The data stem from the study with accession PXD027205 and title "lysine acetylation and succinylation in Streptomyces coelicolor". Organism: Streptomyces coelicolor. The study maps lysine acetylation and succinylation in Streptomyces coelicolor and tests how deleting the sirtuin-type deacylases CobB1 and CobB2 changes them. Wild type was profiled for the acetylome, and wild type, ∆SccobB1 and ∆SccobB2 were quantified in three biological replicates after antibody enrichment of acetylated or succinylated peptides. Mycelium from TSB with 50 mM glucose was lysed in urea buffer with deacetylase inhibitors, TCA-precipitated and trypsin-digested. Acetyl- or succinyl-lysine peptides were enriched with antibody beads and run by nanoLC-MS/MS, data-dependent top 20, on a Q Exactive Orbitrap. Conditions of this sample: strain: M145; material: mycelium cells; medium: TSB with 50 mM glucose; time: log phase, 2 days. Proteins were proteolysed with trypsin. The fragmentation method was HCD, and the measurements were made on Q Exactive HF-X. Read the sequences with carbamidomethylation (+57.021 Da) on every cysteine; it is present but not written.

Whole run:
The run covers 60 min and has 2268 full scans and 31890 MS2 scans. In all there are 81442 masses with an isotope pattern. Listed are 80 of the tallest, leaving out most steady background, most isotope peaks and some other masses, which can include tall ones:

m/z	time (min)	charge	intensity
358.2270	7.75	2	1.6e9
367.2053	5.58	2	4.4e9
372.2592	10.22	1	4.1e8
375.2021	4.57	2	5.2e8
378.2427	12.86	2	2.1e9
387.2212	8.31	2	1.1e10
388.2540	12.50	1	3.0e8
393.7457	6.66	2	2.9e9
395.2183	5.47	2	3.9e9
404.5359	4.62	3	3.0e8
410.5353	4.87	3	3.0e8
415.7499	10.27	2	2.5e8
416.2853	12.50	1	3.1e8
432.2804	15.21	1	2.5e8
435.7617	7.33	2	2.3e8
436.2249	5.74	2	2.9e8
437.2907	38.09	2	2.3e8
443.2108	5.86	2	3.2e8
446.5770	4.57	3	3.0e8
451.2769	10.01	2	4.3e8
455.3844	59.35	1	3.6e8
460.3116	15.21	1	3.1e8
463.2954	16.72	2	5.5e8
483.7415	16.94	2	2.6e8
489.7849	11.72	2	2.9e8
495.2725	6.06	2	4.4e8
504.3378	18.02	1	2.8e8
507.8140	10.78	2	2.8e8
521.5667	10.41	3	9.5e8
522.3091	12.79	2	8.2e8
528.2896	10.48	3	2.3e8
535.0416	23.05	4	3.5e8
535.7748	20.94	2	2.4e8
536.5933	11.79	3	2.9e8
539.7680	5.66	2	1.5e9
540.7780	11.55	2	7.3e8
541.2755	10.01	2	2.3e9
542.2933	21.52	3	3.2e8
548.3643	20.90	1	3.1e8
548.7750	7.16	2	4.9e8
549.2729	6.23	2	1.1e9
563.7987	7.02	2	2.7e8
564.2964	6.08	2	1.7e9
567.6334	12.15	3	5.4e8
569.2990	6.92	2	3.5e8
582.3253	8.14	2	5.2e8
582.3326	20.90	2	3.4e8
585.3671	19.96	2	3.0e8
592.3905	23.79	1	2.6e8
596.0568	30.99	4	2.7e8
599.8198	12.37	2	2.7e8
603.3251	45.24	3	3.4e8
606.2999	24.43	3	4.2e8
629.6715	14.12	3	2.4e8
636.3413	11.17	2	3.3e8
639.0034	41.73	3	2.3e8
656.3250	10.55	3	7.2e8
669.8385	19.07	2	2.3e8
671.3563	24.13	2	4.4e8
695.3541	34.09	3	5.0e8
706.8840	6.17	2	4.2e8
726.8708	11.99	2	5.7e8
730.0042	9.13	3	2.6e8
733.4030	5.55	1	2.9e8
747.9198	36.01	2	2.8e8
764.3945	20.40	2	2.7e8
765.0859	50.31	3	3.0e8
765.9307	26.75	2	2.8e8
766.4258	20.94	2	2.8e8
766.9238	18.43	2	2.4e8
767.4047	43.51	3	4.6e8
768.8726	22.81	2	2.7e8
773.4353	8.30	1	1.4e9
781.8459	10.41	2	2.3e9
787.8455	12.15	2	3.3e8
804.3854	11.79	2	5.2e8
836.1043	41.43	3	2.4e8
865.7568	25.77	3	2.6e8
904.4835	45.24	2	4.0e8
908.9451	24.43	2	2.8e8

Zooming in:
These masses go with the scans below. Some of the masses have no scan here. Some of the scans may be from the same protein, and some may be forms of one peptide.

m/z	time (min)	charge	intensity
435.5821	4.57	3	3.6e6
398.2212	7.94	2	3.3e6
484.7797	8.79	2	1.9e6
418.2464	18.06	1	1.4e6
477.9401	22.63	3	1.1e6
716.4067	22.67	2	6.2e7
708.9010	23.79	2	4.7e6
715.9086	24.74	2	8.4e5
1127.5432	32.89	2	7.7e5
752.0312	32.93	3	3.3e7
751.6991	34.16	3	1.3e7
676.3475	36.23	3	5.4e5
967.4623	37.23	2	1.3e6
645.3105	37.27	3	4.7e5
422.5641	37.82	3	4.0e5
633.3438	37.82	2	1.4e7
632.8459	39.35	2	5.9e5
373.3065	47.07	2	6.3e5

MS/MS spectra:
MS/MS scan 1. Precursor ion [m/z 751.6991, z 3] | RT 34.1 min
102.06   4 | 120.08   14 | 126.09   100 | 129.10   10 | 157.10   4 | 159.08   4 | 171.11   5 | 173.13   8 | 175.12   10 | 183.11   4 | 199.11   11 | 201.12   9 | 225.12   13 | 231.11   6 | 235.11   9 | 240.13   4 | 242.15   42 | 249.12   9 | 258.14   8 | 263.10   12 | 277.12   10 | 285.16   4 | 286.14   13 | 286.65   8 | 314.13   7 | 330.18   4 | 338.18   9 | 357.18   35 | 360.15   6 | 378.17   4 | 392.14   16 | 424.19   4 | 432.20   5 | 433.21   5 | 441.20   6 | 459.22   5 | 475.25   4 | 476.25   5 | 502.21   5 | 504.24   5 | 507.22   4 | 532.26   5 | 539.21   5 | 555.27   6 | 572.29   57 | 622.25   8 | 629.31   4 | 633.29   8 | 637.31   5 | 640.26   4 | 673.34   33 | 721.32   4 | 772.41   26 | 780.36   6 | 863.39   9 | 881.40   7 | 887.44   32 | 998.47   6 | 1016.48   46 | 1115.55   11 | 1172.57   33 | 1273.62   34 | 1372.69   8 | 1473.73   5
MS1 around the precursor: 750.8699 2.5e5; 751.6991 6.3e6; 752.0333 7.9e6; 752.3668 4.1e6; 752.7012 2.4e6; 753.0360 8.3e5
Peak identities: 175.12 is y1, 338.18 is y2, 572.29 is y4, 286.65 is y4(2+), 673.34 is y5, 772.41 is y6, 887.44 is y7, 1016.48 is y8, 1115.55 is y9, 1172.57 is y10, 1273.62 is y11, 637.31 is y11(2+), 1372.69 is y12, 1473.73 is y13, 242.15 is b2, 357.18 is b3, 504.24 is b4, 633.29 is b5, 780.36 is b6, 881.40 is b7, 441.20 is b7(2+), 555.27 is y4-17, 998.47 is y8-18, 225.12 is b2-17, 863.39 is b7-18, 432.20 is b7-18(2+), 532.26 is b9-18(2+), 476.25 is a4, 129.10 is internal GV-28, 157.10 is internal GV, 159.08 is internal TG, 171.11 is internal TP-28, 173.13 is internal TV-28, 183.11 is internal TV-18, 199.11 is internal TP, 201.12 is internal TV, 231.11 is internal FT-18, 235.11 is internal DF-28, 240.13 is internal VTG-18, 249.12 is internal FT, 258.14 is internal VTG, 263.10 is internal DF, 277.12 is internal FE, 286.14 is internal K(ac)D, 360.15 is internal EFT-18, 378.17 is internal EFT, 392.14 is internal DFE, 424.19 is internal FEF, 433.21 is internal K(ac)DF, 102.06 is E immonium, 120.08 is F immonium, 126.09 is K(ac)-17 immonium
Call: AK(ac)DFEFTVTGVEDVTPHYR (98%)
Protein: FAD-binding FR-type domain-containing protein (SCO4048, Q9AK69)

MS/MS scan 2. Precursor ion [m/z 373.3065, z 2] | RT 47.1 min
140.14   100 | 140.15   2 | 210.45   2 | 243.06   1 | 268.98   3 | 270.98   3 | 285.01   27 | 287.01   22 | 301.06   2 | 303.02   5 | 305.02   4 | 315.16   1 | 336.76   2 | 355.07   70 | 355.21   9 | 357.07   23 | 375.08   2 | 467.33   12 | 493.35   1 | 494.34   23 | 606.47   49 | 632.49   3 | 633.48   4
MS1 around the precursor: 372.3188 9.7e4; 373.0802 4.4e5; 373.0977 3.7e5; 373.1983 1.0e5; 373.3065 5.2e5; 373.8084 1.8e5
Peak identities: none
Call: no peptide assigned

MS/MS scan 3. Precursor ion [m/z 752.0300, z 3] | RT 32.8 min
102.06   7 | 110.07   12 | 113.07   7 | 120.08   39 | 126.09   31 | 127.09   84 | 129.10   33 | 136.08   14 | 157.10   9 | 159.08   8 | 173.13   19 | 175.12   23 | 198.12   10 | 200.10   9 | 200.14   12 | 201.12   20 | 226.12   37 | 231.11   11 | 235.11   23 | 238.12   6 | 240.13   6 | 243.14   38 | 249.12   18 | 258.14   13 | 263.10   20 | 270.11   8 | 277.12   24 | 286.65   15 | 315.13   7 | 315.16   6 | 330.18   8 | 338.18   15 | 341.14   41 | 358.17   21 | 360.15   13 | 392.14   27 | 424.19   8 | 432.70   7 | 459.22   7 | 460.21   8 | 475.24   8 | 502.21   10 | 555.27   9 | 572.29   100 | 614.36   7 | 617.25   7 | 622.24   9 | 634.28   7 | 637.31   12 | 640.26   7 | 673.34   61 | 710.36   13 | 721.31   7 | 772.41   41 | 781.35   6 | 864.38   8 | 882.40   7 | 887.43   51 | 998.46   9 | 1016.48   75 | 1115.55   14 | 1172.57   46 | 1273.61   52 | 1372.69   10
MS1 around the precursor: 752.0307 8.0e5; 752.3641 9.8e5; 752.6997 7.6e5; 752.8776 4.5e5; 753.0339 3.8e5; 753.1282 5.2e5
Peak identities: 175.12 is y1, 338.18 is y2, 475.24 is y3, 238.12 is y3(2+), 572.29 is y4, 286.65 is y4(2+), 673.34 is y5, 772.41 is y6, 887.43 is y7, 1016.48 is y8, 1115.55 is y9, 1172.57 is y10, 1273.61 is y11, 637.31 is y11(2+), 1372.69 is y12, 243.14 is b2, 358.17 is b3, 634.28 is b5, 781.35 is b6, 882.40 is b7, 555.27 is y4-17, 998.46 is y8-18, 226.12 is b2-17, 113.07 is b2-18(2+), 341.14 is b3-17, 617.25 is b5-17, 864.38 is b7-18, 432.70 is b7-18(2+), 330.18 is a3, 129.10 is internal GV-28, 157.10 is internal GV, 159.08 is internal TG, 173.13 is internal TV-28, 201.12 is internal TV, 231.11 is internal FT-18, 235.11 is internal DF-28, 240.13 is internal VTG-18, 249.12 is internal FT, 258.14 is internal VTG, 263.10 is internal DF, 277.12 is internal FE, 392.14 is internal DFE, 424.19 is internal FEF, 102.06 is E immonium, 110.07 is H immonium, 120.08 is F immonium, 136.08 is Y immonium
Call: AK(carb)DFEFTVTGVEDVTPHYR (45%); (carb)-AKDFEFTVTGVEDVTPHYR (40%)
Too few site-determining ions to place the modification firmly.
Protein: FAD-binding FR-type domain-containing protein (SCO4048, Q9AK69)

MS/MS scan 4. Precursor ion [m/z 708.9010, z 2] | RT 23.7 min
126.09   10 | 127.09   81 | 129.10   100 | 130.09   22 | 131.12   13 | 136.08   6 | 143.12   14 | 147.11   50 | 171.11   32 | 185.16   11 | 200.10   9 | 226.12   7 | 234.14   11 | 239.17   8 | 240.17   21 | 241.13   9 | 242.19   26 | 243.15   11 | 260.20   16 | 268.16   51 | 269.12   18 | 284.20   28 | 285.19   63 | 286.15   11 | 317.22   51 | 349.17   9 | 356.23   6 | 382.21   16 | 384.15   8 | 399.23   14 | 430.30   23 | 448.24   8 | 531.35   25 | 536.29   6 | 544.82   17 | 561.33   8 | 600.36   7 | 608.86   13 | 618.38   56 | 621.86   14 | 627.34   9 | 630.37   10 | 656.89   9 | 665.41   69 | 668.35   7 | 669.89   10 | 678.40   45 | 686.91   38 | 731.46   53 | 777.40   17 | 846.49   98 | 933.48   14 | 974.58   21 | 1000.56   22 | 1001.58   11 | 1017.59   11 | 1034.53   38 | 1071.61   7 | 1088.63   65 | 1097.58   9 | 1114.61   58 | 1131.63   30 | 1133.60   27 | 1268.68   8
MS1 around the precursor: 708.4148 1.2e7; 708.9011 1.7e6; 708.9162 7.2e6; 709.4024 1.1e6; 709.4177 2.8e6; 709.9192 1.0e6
Peak identities: 147.11 is y1, 234.14 is y2, 349.17 is y3, 448.24 is y4, 561.33 is y5, 777.40 is y7, 933.48 is y8, 1034.53 is y9, 1133.60 is y10, 171.11 is b2, 284.20 is b3, 129.10 is y1-18, 130.09 is y1-17, 143.12 is a2
Call: VAIVTK(fo)TDLVDSK (90%)
Protein: GTPase Era (era, Q9RDF2)

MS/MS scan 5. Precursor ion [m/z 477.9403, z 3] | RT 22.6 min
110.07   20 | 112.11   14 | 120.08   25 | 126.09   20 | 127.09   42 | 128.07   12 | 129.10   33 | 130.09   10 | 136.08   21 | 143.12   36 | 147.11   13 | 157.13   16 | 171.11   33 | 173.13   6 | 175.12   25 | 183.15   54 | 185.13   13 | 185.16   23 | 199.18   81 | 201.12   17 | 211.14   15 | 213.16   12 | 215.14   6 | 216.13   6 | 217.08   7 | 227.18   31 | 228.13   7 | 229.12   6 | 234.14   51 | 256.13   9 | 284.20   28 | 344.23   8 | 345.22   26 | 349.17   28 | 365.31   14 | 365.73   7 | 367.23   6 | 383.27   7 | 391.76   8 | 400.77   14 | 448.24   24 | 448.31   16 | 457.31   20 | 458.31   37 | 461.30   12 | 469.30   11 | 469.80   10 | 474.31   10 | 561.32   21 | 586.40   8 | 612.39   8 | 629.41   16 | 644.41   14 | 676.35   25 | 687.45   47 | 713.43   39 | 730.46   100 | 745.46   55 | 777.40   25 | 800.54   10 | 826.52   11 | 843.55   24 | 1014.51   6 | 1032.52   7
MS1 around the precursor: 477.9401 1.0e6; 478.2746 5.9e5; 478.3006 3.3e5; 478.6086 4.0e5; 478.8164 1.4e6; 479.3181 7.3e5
Peak identities: 147.11 is y1, 234.14 is y2, 349.17 is y3, 448.24 is y4, 561.32 is y5, 676.35 is y6, 777.40 is y7, 171.11 is b2, 284.20 is b3, 383.27 is b4, 129.10 is y1-18, 130.09 is y1-17, 216.13 is y2-18, 143.12 is a2, 126.09 is K(ac)-17 immonium
Call: VAIVTK(ac)TDLVDSK selected as M+1 (90%)
Protein: GTPase Era (era, Q9RDF2)

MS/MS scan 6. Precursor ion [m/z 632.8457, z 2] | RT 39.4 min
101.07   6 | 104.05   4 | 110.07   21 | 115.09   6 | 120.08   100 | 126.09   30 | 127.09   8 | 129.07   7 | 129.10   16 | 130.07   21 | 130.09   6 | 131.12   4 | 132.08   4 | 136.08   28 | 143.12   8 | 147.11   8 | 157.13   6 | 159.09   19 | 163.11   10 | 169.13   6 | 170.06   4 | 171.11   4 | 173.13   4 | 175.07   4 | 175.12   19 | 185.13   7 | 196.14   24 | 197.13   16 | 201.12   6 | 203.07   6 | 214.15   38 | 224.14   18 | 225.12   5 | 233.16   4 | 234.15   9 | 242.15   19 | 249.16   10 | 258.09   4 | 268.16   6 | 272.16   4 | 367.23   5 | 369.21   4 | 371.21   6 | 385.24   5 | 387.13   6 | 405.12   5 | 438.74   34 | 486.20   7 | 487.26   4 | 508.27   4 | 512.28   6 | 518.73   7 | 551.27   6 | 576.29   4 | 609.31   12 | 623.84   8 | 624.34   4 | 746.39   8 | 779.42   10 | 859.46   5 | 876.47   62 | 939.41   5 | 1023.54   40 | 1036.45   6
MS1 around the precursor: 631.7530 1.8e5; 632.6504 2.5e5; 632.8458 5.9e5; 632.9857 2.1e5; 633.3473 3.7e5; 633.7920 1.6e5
Peak identities: 175.12 is y1, 508.27 is y3, 609.31 is y4, 779.42 is y5, 876.47 is y6, 438.74 is y6(2+), 1023.54 is y7, 512.28 is y7(2+), 242.15 is b2, 224.14 is b2-18, 225.12 is b2-17, 371.21 is b3-18, 101.07 is a1, 214.15 is a2, 623.84 is precursor-18(2+), 624.34 is precursor-17(2+), 268.16 is internal PK(ac), 369.21 is internal PK(ac)T, 120.08 is F immonium, 126.09 is K(ac)-17 immonium, 143.12 is K(ac) immonium, 159.09 is W immonium
Call: QIFPK(ac)TWFR (99%)
Protein: GmrSD restriction endonucleases N-terminal domain-containing protein (SCO6638, O86684)

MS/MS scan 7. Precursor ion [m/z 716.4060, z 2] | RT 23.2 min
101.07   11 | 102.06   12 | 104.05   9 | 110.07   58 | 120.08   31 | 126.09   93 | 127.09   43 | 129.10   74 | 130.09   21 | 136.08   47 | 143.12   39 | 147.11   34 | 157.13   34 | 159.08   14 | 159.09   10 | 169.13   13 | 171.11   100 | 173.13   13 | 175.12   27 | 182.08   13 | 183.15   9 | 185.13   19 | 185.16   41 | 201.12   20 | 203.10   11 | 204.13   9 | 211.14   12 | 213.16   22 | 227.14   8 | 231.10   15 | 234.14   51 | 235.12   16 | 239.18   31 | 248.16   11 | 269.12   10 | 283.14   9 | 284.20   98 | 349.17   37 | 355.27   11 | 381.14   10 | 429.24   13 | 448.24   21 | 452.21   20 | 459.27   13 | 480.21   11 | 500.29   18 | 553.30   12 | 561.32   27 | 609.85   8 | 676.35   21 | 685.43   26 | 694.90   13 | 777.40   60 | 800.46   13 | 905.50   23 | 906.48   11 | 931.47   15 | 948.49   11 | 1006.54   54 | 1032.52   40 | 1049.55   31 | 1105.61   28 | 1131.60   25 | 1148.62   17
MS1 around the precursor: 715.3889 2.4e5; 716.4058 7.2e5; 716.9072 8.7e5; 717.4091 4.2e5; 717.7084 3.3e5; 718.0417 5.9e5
Relative to scan 4, this peptide measures about 15.01 Da heavier. Recurring here: scan 4's b2, b3, y1, y2, y3, y4, y5 and y7. Moved by the same mass: that scan's y8 to 948.49, y9 to 1049.55, y10 to 1148.62.
Peak identities: 147.11 is y1, 234.14 is y2, 349.17 is y3, 448.24 is y4, 561.32 is y5, 676.35 is y6, 777.40 is y7, 948.49 is y8, 1049.55 is y9, 1148.62 is y10, 171.11 is b2, 284.20 is b3, 129.10 is y1-18, 130.09 is y1-17, 931.47 is y8-17, 1032.52 is y9-17, 143.12 is a2
Call: VAIVTK(carb)TDLVDSK (90%)
Protein: GTPase Era (era, Q9RDF2)

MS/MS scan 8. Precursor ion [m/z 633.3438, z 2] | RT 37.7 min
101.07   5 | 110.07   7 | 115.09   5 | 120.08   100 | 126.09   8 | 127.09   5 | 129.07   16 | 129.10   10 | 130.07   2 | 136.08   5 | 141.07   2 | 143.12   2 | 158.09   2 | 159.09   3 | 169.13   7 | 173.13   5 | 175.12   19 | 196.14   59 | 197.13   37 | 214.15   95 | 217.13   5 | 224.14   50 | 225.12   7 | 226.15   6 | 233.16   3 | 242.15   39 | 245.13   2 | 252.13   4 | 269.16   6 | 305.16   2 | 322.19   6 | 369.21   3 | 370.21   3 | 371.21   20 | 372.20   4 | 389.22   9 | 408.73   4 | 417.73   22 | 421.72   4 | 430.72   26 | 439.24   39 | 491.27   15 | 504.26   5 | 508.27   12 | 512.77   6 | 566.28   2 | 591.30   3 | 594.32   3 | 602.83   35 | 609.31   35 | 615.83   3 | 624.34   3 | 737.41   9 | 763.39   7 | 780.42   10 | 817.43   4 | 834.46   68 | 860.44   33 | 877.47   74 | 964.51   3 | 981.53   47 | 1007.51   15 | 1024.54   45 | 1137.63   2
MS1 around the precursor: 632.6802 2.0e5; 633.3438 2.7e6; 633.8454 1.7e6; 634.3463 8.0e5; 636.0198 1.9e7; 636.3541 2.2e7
Relative to scan 6, the neutral mass is about 1.00 Da heavier. The peaks in common include scan 6's b2, y1, y3 and y4. Shifted by that mass, divided by the ion's charge: scan 6's y5 to 780.42, y6 to 877.47, y6(2+) to 439.24, y7 to 1024.54, y7(2+) to 512.77.
Peak identities: 175.12 is y1, 322.19 is y2, 508.27 is y3, 609.31 is y4, 305.16 is y4(2+), 780.42 is y5, 877.47 is y6, 439.24 is y6(2+), 1024.54 is y7, 512.77 is y7(2+), 1137.63 is y8, 242.15 is b2, 389.22 is b3, 158.09 is y1-17, 591.30 is y4-18, 763.39 is y5-17, 860.44 is y6-17, 430.72 is y6-17(2+), 1007.51 is y7-17, 504.26 is y7-17(2+), 224.14 is b2-18, 225.12 is b2-17, 371.21 is b3-18, 101.07 is a1, 214.15 is a2, 624.34 is precursor-18(2+), 217.13 is internal FP-28, 245.13 is internal FP, 269.16 is internal PK(carb), 370.21 is internal PK(carb)T, 120.08 is F immonium, 159.09 is W immonium
Call: QIFPK(carb)TWFR (90%)
Protein: GmrSD restriction endonucleases N-terminal domain-containing protein (SCO6638, O86684)

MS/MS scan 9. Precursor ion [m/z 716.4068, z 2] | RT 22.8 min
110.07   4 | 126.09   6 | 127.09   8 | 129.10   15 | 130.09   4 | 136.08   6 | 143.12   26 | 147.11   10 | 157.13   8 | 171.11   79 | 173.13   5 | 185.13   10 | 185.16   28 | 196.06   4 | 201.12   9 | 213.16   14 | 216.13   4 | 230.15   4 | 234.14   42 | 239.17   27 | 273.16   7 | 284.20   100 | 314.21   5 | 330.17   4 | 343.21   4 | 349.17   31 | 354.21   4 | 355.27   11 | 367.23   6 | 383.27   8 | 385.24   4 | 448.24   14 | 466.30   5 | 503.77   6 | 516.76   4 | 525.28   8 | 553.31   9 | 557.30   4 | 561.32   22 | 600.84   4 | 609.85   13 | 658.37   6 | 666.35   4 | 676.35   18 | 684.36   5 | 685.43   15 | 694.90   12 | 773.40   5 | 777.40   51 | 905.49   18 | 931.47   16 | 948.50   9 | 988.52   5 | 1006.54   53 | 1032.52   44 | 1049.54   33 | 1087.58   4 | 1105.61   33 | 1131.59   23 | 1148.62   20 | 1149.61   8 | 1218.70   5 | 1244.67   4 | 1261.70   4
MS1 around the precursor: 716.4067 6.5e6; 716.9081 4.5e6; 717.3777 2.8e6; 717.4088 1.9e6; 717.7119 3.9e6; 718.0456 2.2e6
The same precursor as scan 7 and at about the same time. The peaks in common include that scan's y3, y4, y5, y6, y7, y8, y9 and y10.
Peak identities: 147.11 is y1, 234.14 is y2, 349.17 is y3, 448.24 is y4, 561.32 is y5, 676.35 is y6, 777.40 is y7, 948.50 is y8, 1049.54 is y9, 525.28 is y9(2+), 1148.62 is y10, 1261.70 is y11, 171.11 is b2, 284.20 is b3, 383.27 is b4, 129.10 is y1-18, 130.09 is y1-17, 216.13 is y2-18, 330.17 is y6-17(2+), 931.47 is y8-17, 1032.52 is y9-17, 516.76 is y9-17(2+), 1131.59 is y10-17, 1244.67 is y11-17, 466.30 is b5-18, 143.12 is a2, 355.27 is a4, 157.13 is internal AI-28, 173.13 is internal VT-28, 185.13 is internal AI, 185.16 is internal IV-28, 201.12 is internal VT, 213.16 is internal IV, 273.16 is internal TK(carb), 314.21 is internal IVT, 385.24 is internal AIVT
Call: VAIVTK(carb)TDLVDSK (90%)
Protein: GTPase Era (era, Q9RDF2)

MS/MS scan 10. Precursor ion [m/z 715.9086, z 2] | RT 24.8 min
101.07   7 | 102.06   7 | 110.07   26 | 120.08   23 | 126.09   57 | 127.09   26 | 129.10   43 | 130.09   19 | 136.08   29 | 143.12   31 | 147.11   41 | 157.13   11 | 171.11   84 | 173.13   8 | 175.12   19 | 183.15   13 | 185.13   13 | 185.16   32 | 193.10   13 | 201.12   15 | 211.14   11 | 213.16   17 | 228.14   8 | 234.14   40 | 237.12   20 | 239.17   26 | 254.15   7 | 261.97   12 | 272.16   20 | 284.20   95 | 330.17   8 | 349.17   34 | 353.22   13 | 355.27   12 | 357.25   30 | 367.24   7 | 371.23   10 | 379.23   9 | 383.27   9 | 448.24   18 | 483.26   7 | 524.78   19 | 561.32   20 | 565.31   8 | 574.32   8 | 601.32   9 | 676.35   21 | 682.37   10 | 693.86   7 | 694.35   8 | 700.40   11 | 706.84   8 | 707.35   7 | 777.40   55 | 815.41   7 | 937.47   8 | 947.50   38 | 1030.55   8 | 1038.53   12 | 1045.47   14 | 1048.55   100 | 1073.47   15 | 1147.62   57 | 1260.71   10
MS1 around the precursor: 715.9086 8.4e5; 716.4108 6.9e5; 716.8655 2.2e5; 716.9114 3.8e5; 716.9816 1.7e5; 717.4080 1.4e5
Against scan 7, this peptide measures about 0.99 Da lighter. Shared peaks include that scan's b3, y1, y2, y3, y4, y5, y6 and y7. Shifted by that mass: scan 7's y8 to 947.50, y9 to 1048.55, y10 to 1147.62.
Peak identities: 147.11 is y1, 234.14 is y2, 349.17 is y3, 448.24 is y4, 561.32 is y5, 676.35 is y6, 777.40 is y7, 947.50 is y8, 1048.55 is y9, 524.78 is y9(2+), 1147.62 is y10, 1260.71 is y11, 171.11 is b2, 284.20 is b3, 383.27 is b4, 129.10 is y1-18, 130.09 is y1-17, 330.17 is y6-17(2+), 1030.55 is y9-18, 565.31 is y10-18(2+), 143.12 is a2, 355.27 is a4, 157.13 is internal AI-28, 173.13 is internal VT-28, 185.13 is internal AI, 185.16 is internal IV-28, 201.12 is internal VT, 213.16 is internal IV, 254.15 is internal TK(ac)-18, 272.16 is internal TK(ac), 353.22 is internal VTK(ac)-18, 371.23 is internal VTK(ac), 126.09 is K(ac)-17 immonium
Call: VAIVTK(ac)TDLVDSK (99%)
Protein: GTPase Era (era, Q9RDF2)

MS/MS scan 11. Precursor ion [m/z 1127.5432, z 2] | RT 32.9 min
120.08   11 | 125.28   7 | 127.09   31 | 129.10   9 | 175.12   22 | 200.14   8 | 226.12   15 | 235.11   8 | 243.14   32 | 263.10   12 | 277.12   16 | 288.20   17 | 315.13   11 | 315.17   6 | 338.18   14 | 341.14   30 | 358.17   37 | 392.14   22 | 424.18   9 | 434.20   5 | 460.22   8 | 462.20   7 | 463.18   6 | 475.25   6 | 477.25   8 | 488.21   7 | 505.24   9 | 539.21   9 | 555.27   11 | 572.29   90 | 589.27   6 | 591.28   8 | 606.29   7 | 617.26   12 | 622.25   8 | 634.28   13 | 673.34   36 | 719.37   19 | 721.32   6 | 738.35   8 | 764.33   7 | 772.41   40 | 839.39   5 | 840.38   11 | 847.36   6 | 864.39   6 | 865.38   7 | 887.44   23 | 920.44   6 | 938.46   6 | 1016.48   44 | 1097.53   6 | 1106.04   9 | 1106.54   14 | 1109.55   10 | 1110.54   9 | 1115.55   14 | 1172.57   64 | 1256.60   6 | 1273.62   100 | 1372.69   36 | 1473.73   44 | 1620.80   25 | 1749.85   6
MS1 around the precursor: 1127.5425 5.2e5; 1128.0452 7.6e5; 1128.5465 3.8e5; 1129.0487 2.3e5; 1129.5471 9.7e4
Relative to scan 1, this peptide measures about 1.00 Da heavier. Shared peaks include that scan's y6, y7, y8, y9, y10, y11, y12 and y13. Shifted by that mass: that scan's b2 to 243.14, b3 to 358.17, b4 to 505.24, b5 to 634.28.
Peak identities: 175.12 is y1, 338.18 is y2, 572.29 is y4, 673.34 is y5, 772.41 is y6, 887.44 is y7, 1016.48 is y8, 1115.55 is y9, 1172.57 is y10, 1273.62 is y11, 1372.69 is y12, 1473.73 is y13, 1620.80 is y14, 1749.85 is y15, 243.14 is b2, 358.17 is b3, 505.24 is b4, 634.28 is b5, 555.27 is y4-17, 1097.53 is y9-18, 1256.60 is y11-17, 226.12 is b2-17, 341.14 is b3-17, 488.21 is b4-17, 617.26 is b5-17, 864.39 is b7-18, 865.38 is b7-17, 477.25 is a4, 606.29 is a5, 235.11 is internal DF-28, 263.10 is internal DF, 277.12 is internal FE, 392.14 is internal DFE, 424.18 is internal FEF, 539.21 is internal DFEF, 120.08 is F immonium
Call: AK(carb)DFEFTVTGVEDVTPHYR (85%)
Protein: FAD-binding FR-type domain-containing protein (SCO4048, Q9AK69)

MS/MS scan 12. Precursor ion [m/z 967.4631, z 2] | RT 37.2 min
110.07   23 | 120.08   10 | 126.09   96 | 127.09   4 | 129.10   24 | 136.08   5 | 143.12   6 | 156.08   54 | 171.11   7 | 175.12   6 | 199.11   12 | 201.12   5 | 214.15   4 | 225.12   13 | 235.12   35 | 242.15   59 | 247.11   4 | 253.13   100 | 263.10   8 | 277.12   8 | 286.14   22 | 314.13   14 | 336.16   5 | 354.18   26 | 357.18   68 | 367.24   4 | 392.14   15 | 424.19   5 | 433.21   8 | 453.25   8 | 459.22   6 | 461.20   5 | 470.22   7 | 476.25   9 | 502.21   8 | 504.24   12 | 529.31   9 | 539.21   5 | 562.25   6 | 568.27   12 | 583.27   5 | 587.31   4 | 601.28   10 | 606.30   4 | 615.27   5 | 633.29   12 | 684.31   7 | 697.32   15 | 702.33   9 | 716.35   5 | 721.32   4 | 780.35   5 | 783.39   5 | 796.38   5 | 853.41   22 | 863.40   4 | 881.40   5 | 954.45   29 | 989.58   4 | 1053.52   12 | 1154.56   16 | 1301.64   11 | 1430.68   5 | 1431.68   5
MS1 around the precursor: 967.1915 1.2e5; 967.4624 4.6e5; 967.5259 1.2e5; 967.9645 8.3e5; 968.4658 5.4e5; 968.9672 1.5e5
Compared with scan 1, this peptide measures about 319.16 Da lighter. Recurring here: that scan's b2, b3, b4, b5, b6 and b7. Shifted by that mass: that scan's y4 to 253.13 (y2 here), y5 to 354.18 (y3 here), y6 to 453.25 (y4 here), y7 to 568.27 (y5 here), y8 to 697.32 (y6 here).
Peak identities: 156.08 is y1, 253.13 is y2, 354.18 is y3, 453.25 is y4, 568.27 is y5, 697.32 is y6, 796.38 is y7, 853.41 is y8, 954.45 is y9, 1053.52 is y10, 1154.56 is y11, 1301.64 is y12, 1430.68 is y13, 242.15 is b2, 357.18 is b3, 504.24 is b4, 633.29 is b5, 780.35 is b6, 881.40 is b7, 235.12 is y2-18, 336.16 is y3-18, 225.12 is b2-17, 615.27 is b5-18, 863.40 is b7-18, 214.15 is a2, 476.25 is a4, 171.11 is internal TP-28, 199.11 is internal TP, 201.12 is internal TV, 263.10 is internal DF, 277.12 is internal FE, 286.14 is internal K(ac)D, 392.14 is internal DFE, 424.19 is internal FEF, 433.21 is internal K(ac)DF, 562.25 is internal K(ac)DFE, 110.07 is H immonium, 120.08 is F immonium, 126.09 is K(ac)-17 immonium, 143.12 is K(ac) immonium, 1431.68 is y13 iso1
Call: AK(ac)DFEFTVTGVEDVTPH (99%)
Protein: FAD-binding FR-type domain-containing protein (SCO4048, Q9AK69)

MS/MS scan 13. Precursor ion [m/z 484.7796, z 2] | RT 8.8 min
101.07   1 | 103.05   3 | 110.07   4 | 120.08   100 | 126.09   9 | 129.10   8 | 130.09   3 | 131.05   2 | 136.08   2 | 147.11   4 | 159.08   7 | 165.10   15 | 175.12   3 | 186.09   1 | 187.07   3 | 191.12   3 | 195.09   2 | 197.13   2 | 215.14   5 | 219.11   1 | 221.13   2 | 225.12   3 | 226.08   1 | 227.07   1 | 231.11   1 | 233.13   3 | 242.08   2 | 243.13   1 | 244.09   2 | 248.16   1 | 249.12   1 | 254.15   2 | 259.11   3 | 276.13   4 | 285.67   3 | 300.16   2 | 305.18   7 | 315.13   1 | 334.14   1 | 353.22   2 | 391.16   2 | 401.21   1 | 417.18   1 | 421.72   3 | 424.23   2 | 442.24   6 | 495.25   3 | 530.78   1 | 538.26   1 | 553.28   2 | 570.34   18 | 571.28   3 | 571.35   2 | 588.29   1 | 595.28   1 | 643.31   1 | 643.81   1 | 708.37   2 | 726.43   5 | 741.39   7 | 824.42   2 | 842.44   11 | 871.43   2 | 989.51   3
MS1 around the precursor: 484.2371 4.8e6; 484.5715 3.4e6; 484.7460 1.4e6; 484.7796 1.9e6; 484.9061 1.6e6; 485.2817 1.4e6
Peak identities: 175.12 is y1, 570.34 is y4, 285.67 is y4(2+), 726.43 is y6, 243.13 is b2, 300.16 is b3, 225.12 is b2-18, 215.14 is a2, 101.07 is Q immonium, 126.09 is K(ac)-17 immonium
Call: ELGVPK(ac)QR (40%)
Protein: FAD-binding FR-type domain-containing protein (SCO4048, Q9AK69), if the peptide is right

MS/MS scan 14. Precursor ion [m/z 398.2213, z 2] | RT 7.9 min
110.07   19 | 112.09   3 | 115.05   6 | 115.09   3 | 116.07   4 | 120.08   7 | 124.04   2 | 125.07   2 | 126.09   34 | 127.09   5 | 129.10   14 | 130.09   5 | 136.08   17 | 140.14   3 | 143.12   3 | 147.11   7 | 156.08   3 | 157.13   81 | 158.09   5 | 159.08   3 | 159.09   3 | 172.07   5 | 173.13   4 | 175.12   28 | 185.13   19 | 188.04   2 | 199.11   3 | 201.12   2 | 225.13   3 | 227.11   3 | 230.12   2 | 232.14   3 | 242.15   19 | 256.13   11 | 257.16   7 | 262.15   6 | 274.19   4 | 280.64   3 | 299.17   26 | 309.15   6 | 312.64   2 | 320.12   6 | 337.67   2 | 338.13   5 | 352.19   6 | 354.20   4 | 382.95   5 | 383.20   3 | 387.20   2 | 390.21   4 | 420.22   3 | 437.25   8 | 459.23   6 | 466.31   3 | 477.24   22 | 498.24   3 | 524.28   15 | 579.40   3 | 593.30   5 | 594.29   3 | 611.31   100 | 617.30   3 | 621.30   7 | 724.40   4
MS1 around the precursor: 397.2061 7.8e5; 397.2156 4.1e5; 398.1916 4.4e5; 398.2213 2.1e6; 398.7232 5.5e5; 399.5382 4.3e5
Peak identities: 175.12 is y1, 274.19 is y2, 437.25 is y3, 524.28 is y4, 611.31 is y5, 724.40 is y6, 185.13 is b2, 158.09 is y1-17, 257.16 is y2-17, 420.22 is y3-17, 593.30 is y5-18, 594.29 is y5-17, 157.13 is a2, 173.13 is internal LS-28, 201.12 is internal LS, 320.12 is internal SSY-18, 338.13 is internal SSY, 112.09 is R-17 immonium, 136.08 is Y immonium
Call: ALSSYVR (98%)
Protein: FAD-binding FR-type domain-containing protein (SCO4048, Q9AK69)

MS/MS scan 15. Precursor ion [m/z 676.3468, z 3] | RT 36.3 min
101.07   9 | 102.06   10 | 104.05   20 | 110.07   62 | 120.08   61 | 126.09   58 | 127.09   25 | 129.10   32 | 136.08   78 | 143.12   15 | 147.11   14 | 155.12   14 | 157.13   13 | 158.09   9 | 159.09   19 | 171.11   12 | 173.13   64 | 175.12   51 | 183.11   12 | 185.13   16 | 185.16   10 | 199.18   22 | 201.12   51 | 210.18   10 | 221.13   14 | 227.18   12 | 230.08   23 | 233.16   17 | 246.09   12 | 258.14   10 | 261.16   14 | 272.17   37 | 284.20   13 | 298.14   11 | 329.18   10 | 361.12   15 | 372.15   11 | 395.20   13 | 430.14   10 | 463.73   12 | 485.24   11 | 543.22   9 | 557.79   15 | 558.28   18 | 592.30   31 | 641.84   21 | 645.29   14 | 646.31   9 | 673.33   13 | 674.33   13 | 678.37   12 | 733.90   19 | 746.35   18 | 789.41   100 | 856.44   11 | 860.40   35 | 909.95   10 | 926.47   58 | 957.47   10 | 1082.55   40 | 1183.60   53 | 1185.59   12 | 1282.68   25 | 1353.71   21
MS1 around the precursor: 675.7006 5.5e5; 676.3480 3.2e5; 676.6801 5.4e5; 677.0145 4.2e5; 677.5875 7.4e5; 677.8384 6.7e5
Peak identities: 175.12 is y1, 789.41 is y6, 395.20 is y6(2+), 926.47 is y7, 463.73 is y7(2+), 1082.55 is y9, 1183.60 is y10, 592.30 is y10(2+), 1282.68 is y11, 641.84 is y11(2+), 1353.71 is y12, 733.90 is y13(2+), 856.44 is y16(2+), 957.47 is y18(2+), 201.12 is b2, 158.09 is y1-17, 183.11 is b2-18, 298.14 is b3-18, 543.22 is b6-18, 173.13 is a2, 143.12 is internal AV-28, 157.13 is internal LA-28, 171.11 is internal AV, 185.13 is internal LA, 230.08 is internal DGG, 246.09 is internal GGM, 258.14 is internal VTG, 284.20 is internal LAV, 329.18 is internal AVTG, 361.12 is internal DGGM, 104.05 is M immonium, 110.07 is H immonium, 159.09 is W immonium
Call: LSDGGMLAVTGVHPTMWVR (99%)
Protein: FAD-binding FR-type domain-containing protein (SCO4048, Q9AK69)

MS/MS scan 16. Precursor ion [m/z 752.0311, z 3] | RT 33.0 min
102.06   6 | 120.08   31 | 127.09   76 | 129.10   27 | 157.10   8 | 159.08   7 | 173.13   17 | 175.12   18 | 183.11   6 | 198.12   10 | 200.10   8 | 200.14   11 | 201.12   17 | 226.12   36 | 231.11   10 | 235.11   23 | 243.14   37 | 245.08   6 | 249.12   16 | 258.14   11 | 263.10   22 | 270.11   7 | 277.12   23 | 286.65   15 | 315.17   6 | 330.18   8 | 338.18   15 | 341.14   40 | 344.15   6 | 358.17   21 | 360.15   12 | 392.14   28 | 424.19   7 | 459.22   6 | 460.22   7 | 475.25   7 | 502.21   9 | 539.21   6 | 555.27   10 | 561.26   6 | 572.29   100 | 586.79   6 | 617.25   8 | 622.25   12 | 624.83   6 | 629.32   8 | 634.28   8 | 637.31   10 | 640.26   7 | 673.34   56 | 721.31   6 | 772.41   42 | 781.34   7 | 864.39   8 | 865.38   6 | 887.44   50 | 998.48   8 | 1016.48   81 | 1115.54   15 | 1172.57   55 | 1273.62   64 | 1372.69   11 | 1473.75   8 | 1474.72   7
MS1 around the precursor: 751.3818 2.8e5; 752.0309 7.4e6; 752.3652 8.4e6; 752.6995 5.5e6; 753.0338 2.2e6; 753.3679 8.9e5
The same neutral mass as scan 11, at another charge and at about the same time. The peaks in common include that scan's y5, y6, y7, y8, y9, y10, y11 and y12.
Peak identities: 175.12 is y1, 338.18 is y2, 475.25 is y3, 572.29 is y4, 286.65 is y4(2+), 673.34 is y5, 772.41 is y6, 887.44 is y7, 1016.48 is y8, 1115.54 is y9, 1172.57 is y10, 586.79 is y10(2+), 1273.62 is y11, 637.31 is y11(2+), 1372.69 is y12, 243.14 is b2, 358.17 is b3, 634.28 is b5, 781.34 is b6, 555.27 is y4-17, 998.48 is y8-18, 226.12 is b2-17, 341.14 is b3-17, 617.25 is b5-17, 864.39 is b7-18, 561.26 is b10-18(2+), 129.10 is internal GV-28, 157.10 is internal GV, 159.08 is internal TG, 173.13 is internal TV-28, 183.11 is internal TV-18, 201.12 is internal TV, 231.11 is internal FT-18, 235.11 is internal DF-28, 245.08 is internal ED, 249.12 is internal FT, 258.14 is internal VTG, 263.10 is internal DF, 277.12 is internal FE, 344.15 is internal VED, 392.14 is internal DFE, 424.19 is internal FEF, 102.06 is E immonium, 120.08 is F immonium
Call: AK(carb)DFEFTVTGVEDVTPHYR (60%); (carb)-AKDFEFTVTGVEDVTPHYR (30%)
Too few site-determining ions to place the modification firmly.
Protein: FAD-binding FR-type domain-containing protein (SCO4048, Q9AK69)

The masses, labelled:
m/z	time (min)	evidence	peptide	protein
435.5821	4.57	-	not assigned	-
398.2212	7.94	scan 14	ALSSYVR	FAD-binding FR-type domain-containing protein (Q9AK69)
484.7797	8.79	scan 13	ELGVPK(ac)QR (only a guess)	FAD-binding FR-type domain-containing protein (Q9AK69), if the peptide is right
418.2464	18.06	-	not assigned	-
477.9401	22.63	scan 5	VAIVTK(ac)TDLVDSK selected as M+1	era
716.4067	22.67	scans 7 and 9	VAIVTK(carb)TDLVDSK	era
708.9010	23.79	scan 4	VAIVTK(fo)TDLVDSK	era
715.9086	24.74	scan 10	VAIVTK(ac)TDLVDSK	era
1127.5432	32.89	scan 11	AK(carb)DFEFTVTGVEDVTPHYR	FAD-binding FR-type domain-containing protein (Q9AK69)
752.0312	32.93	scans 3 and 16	AK(carb)DFEFTVTGVEDVTPHYR (site uncertain)	FAD-binding FR-type domain-containing protein (Q9AK69)
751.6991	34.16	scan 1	AK(ac)DFEFTVTGVEDVTPHYR	FAD-binding FR-type domain-containing protein (Q9AK69)
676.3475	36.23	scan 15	LSDGGMLAVTGVHPTMWVR	FAD-binding FR-type domain-containing protein (Q9AK69)
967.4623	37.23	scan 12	AK(ac)DFEFTVTGVEDVTPH	FAD-binding FR-type domain-containing protein (Q9AK69)
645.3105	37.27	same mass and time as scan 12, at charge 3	AK(ac)DFEFTVTGVEDVTPH	FAD-binding FR-type domain-containing protein (Q9AK69)
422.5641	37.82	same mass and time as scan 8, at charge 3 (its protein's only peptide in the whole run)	QIFPK(carb)TWFR	GmrSD restriction endonucleases N-terminal domain-containing protein (O86684) (rests on one peptide)
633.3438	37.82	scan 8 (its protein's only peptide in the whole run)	QIFPK(carb)TWFR	GmrSD restriction endonucleases N-terminal domain-containing protein (O86684) (rests on one peptide)
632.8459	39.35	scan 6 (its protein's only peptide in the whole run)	QIFPK(ac)TWFR	GmrSD restriction endonucleases N-terminal domain-containing protein (O86684) (rests on one peptide)
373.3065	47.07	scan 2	not assigned	-

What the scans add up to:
- Scans 1, 3, 11, 12, 14, 15 and 16: 4 peptides of FAD-binding FR-type domain-containing protein (SCO4048, Q9AK69). These scans cover residues 17-35, 39-57 and 216-222 of its 241 residues. Scan 13 may belong here too.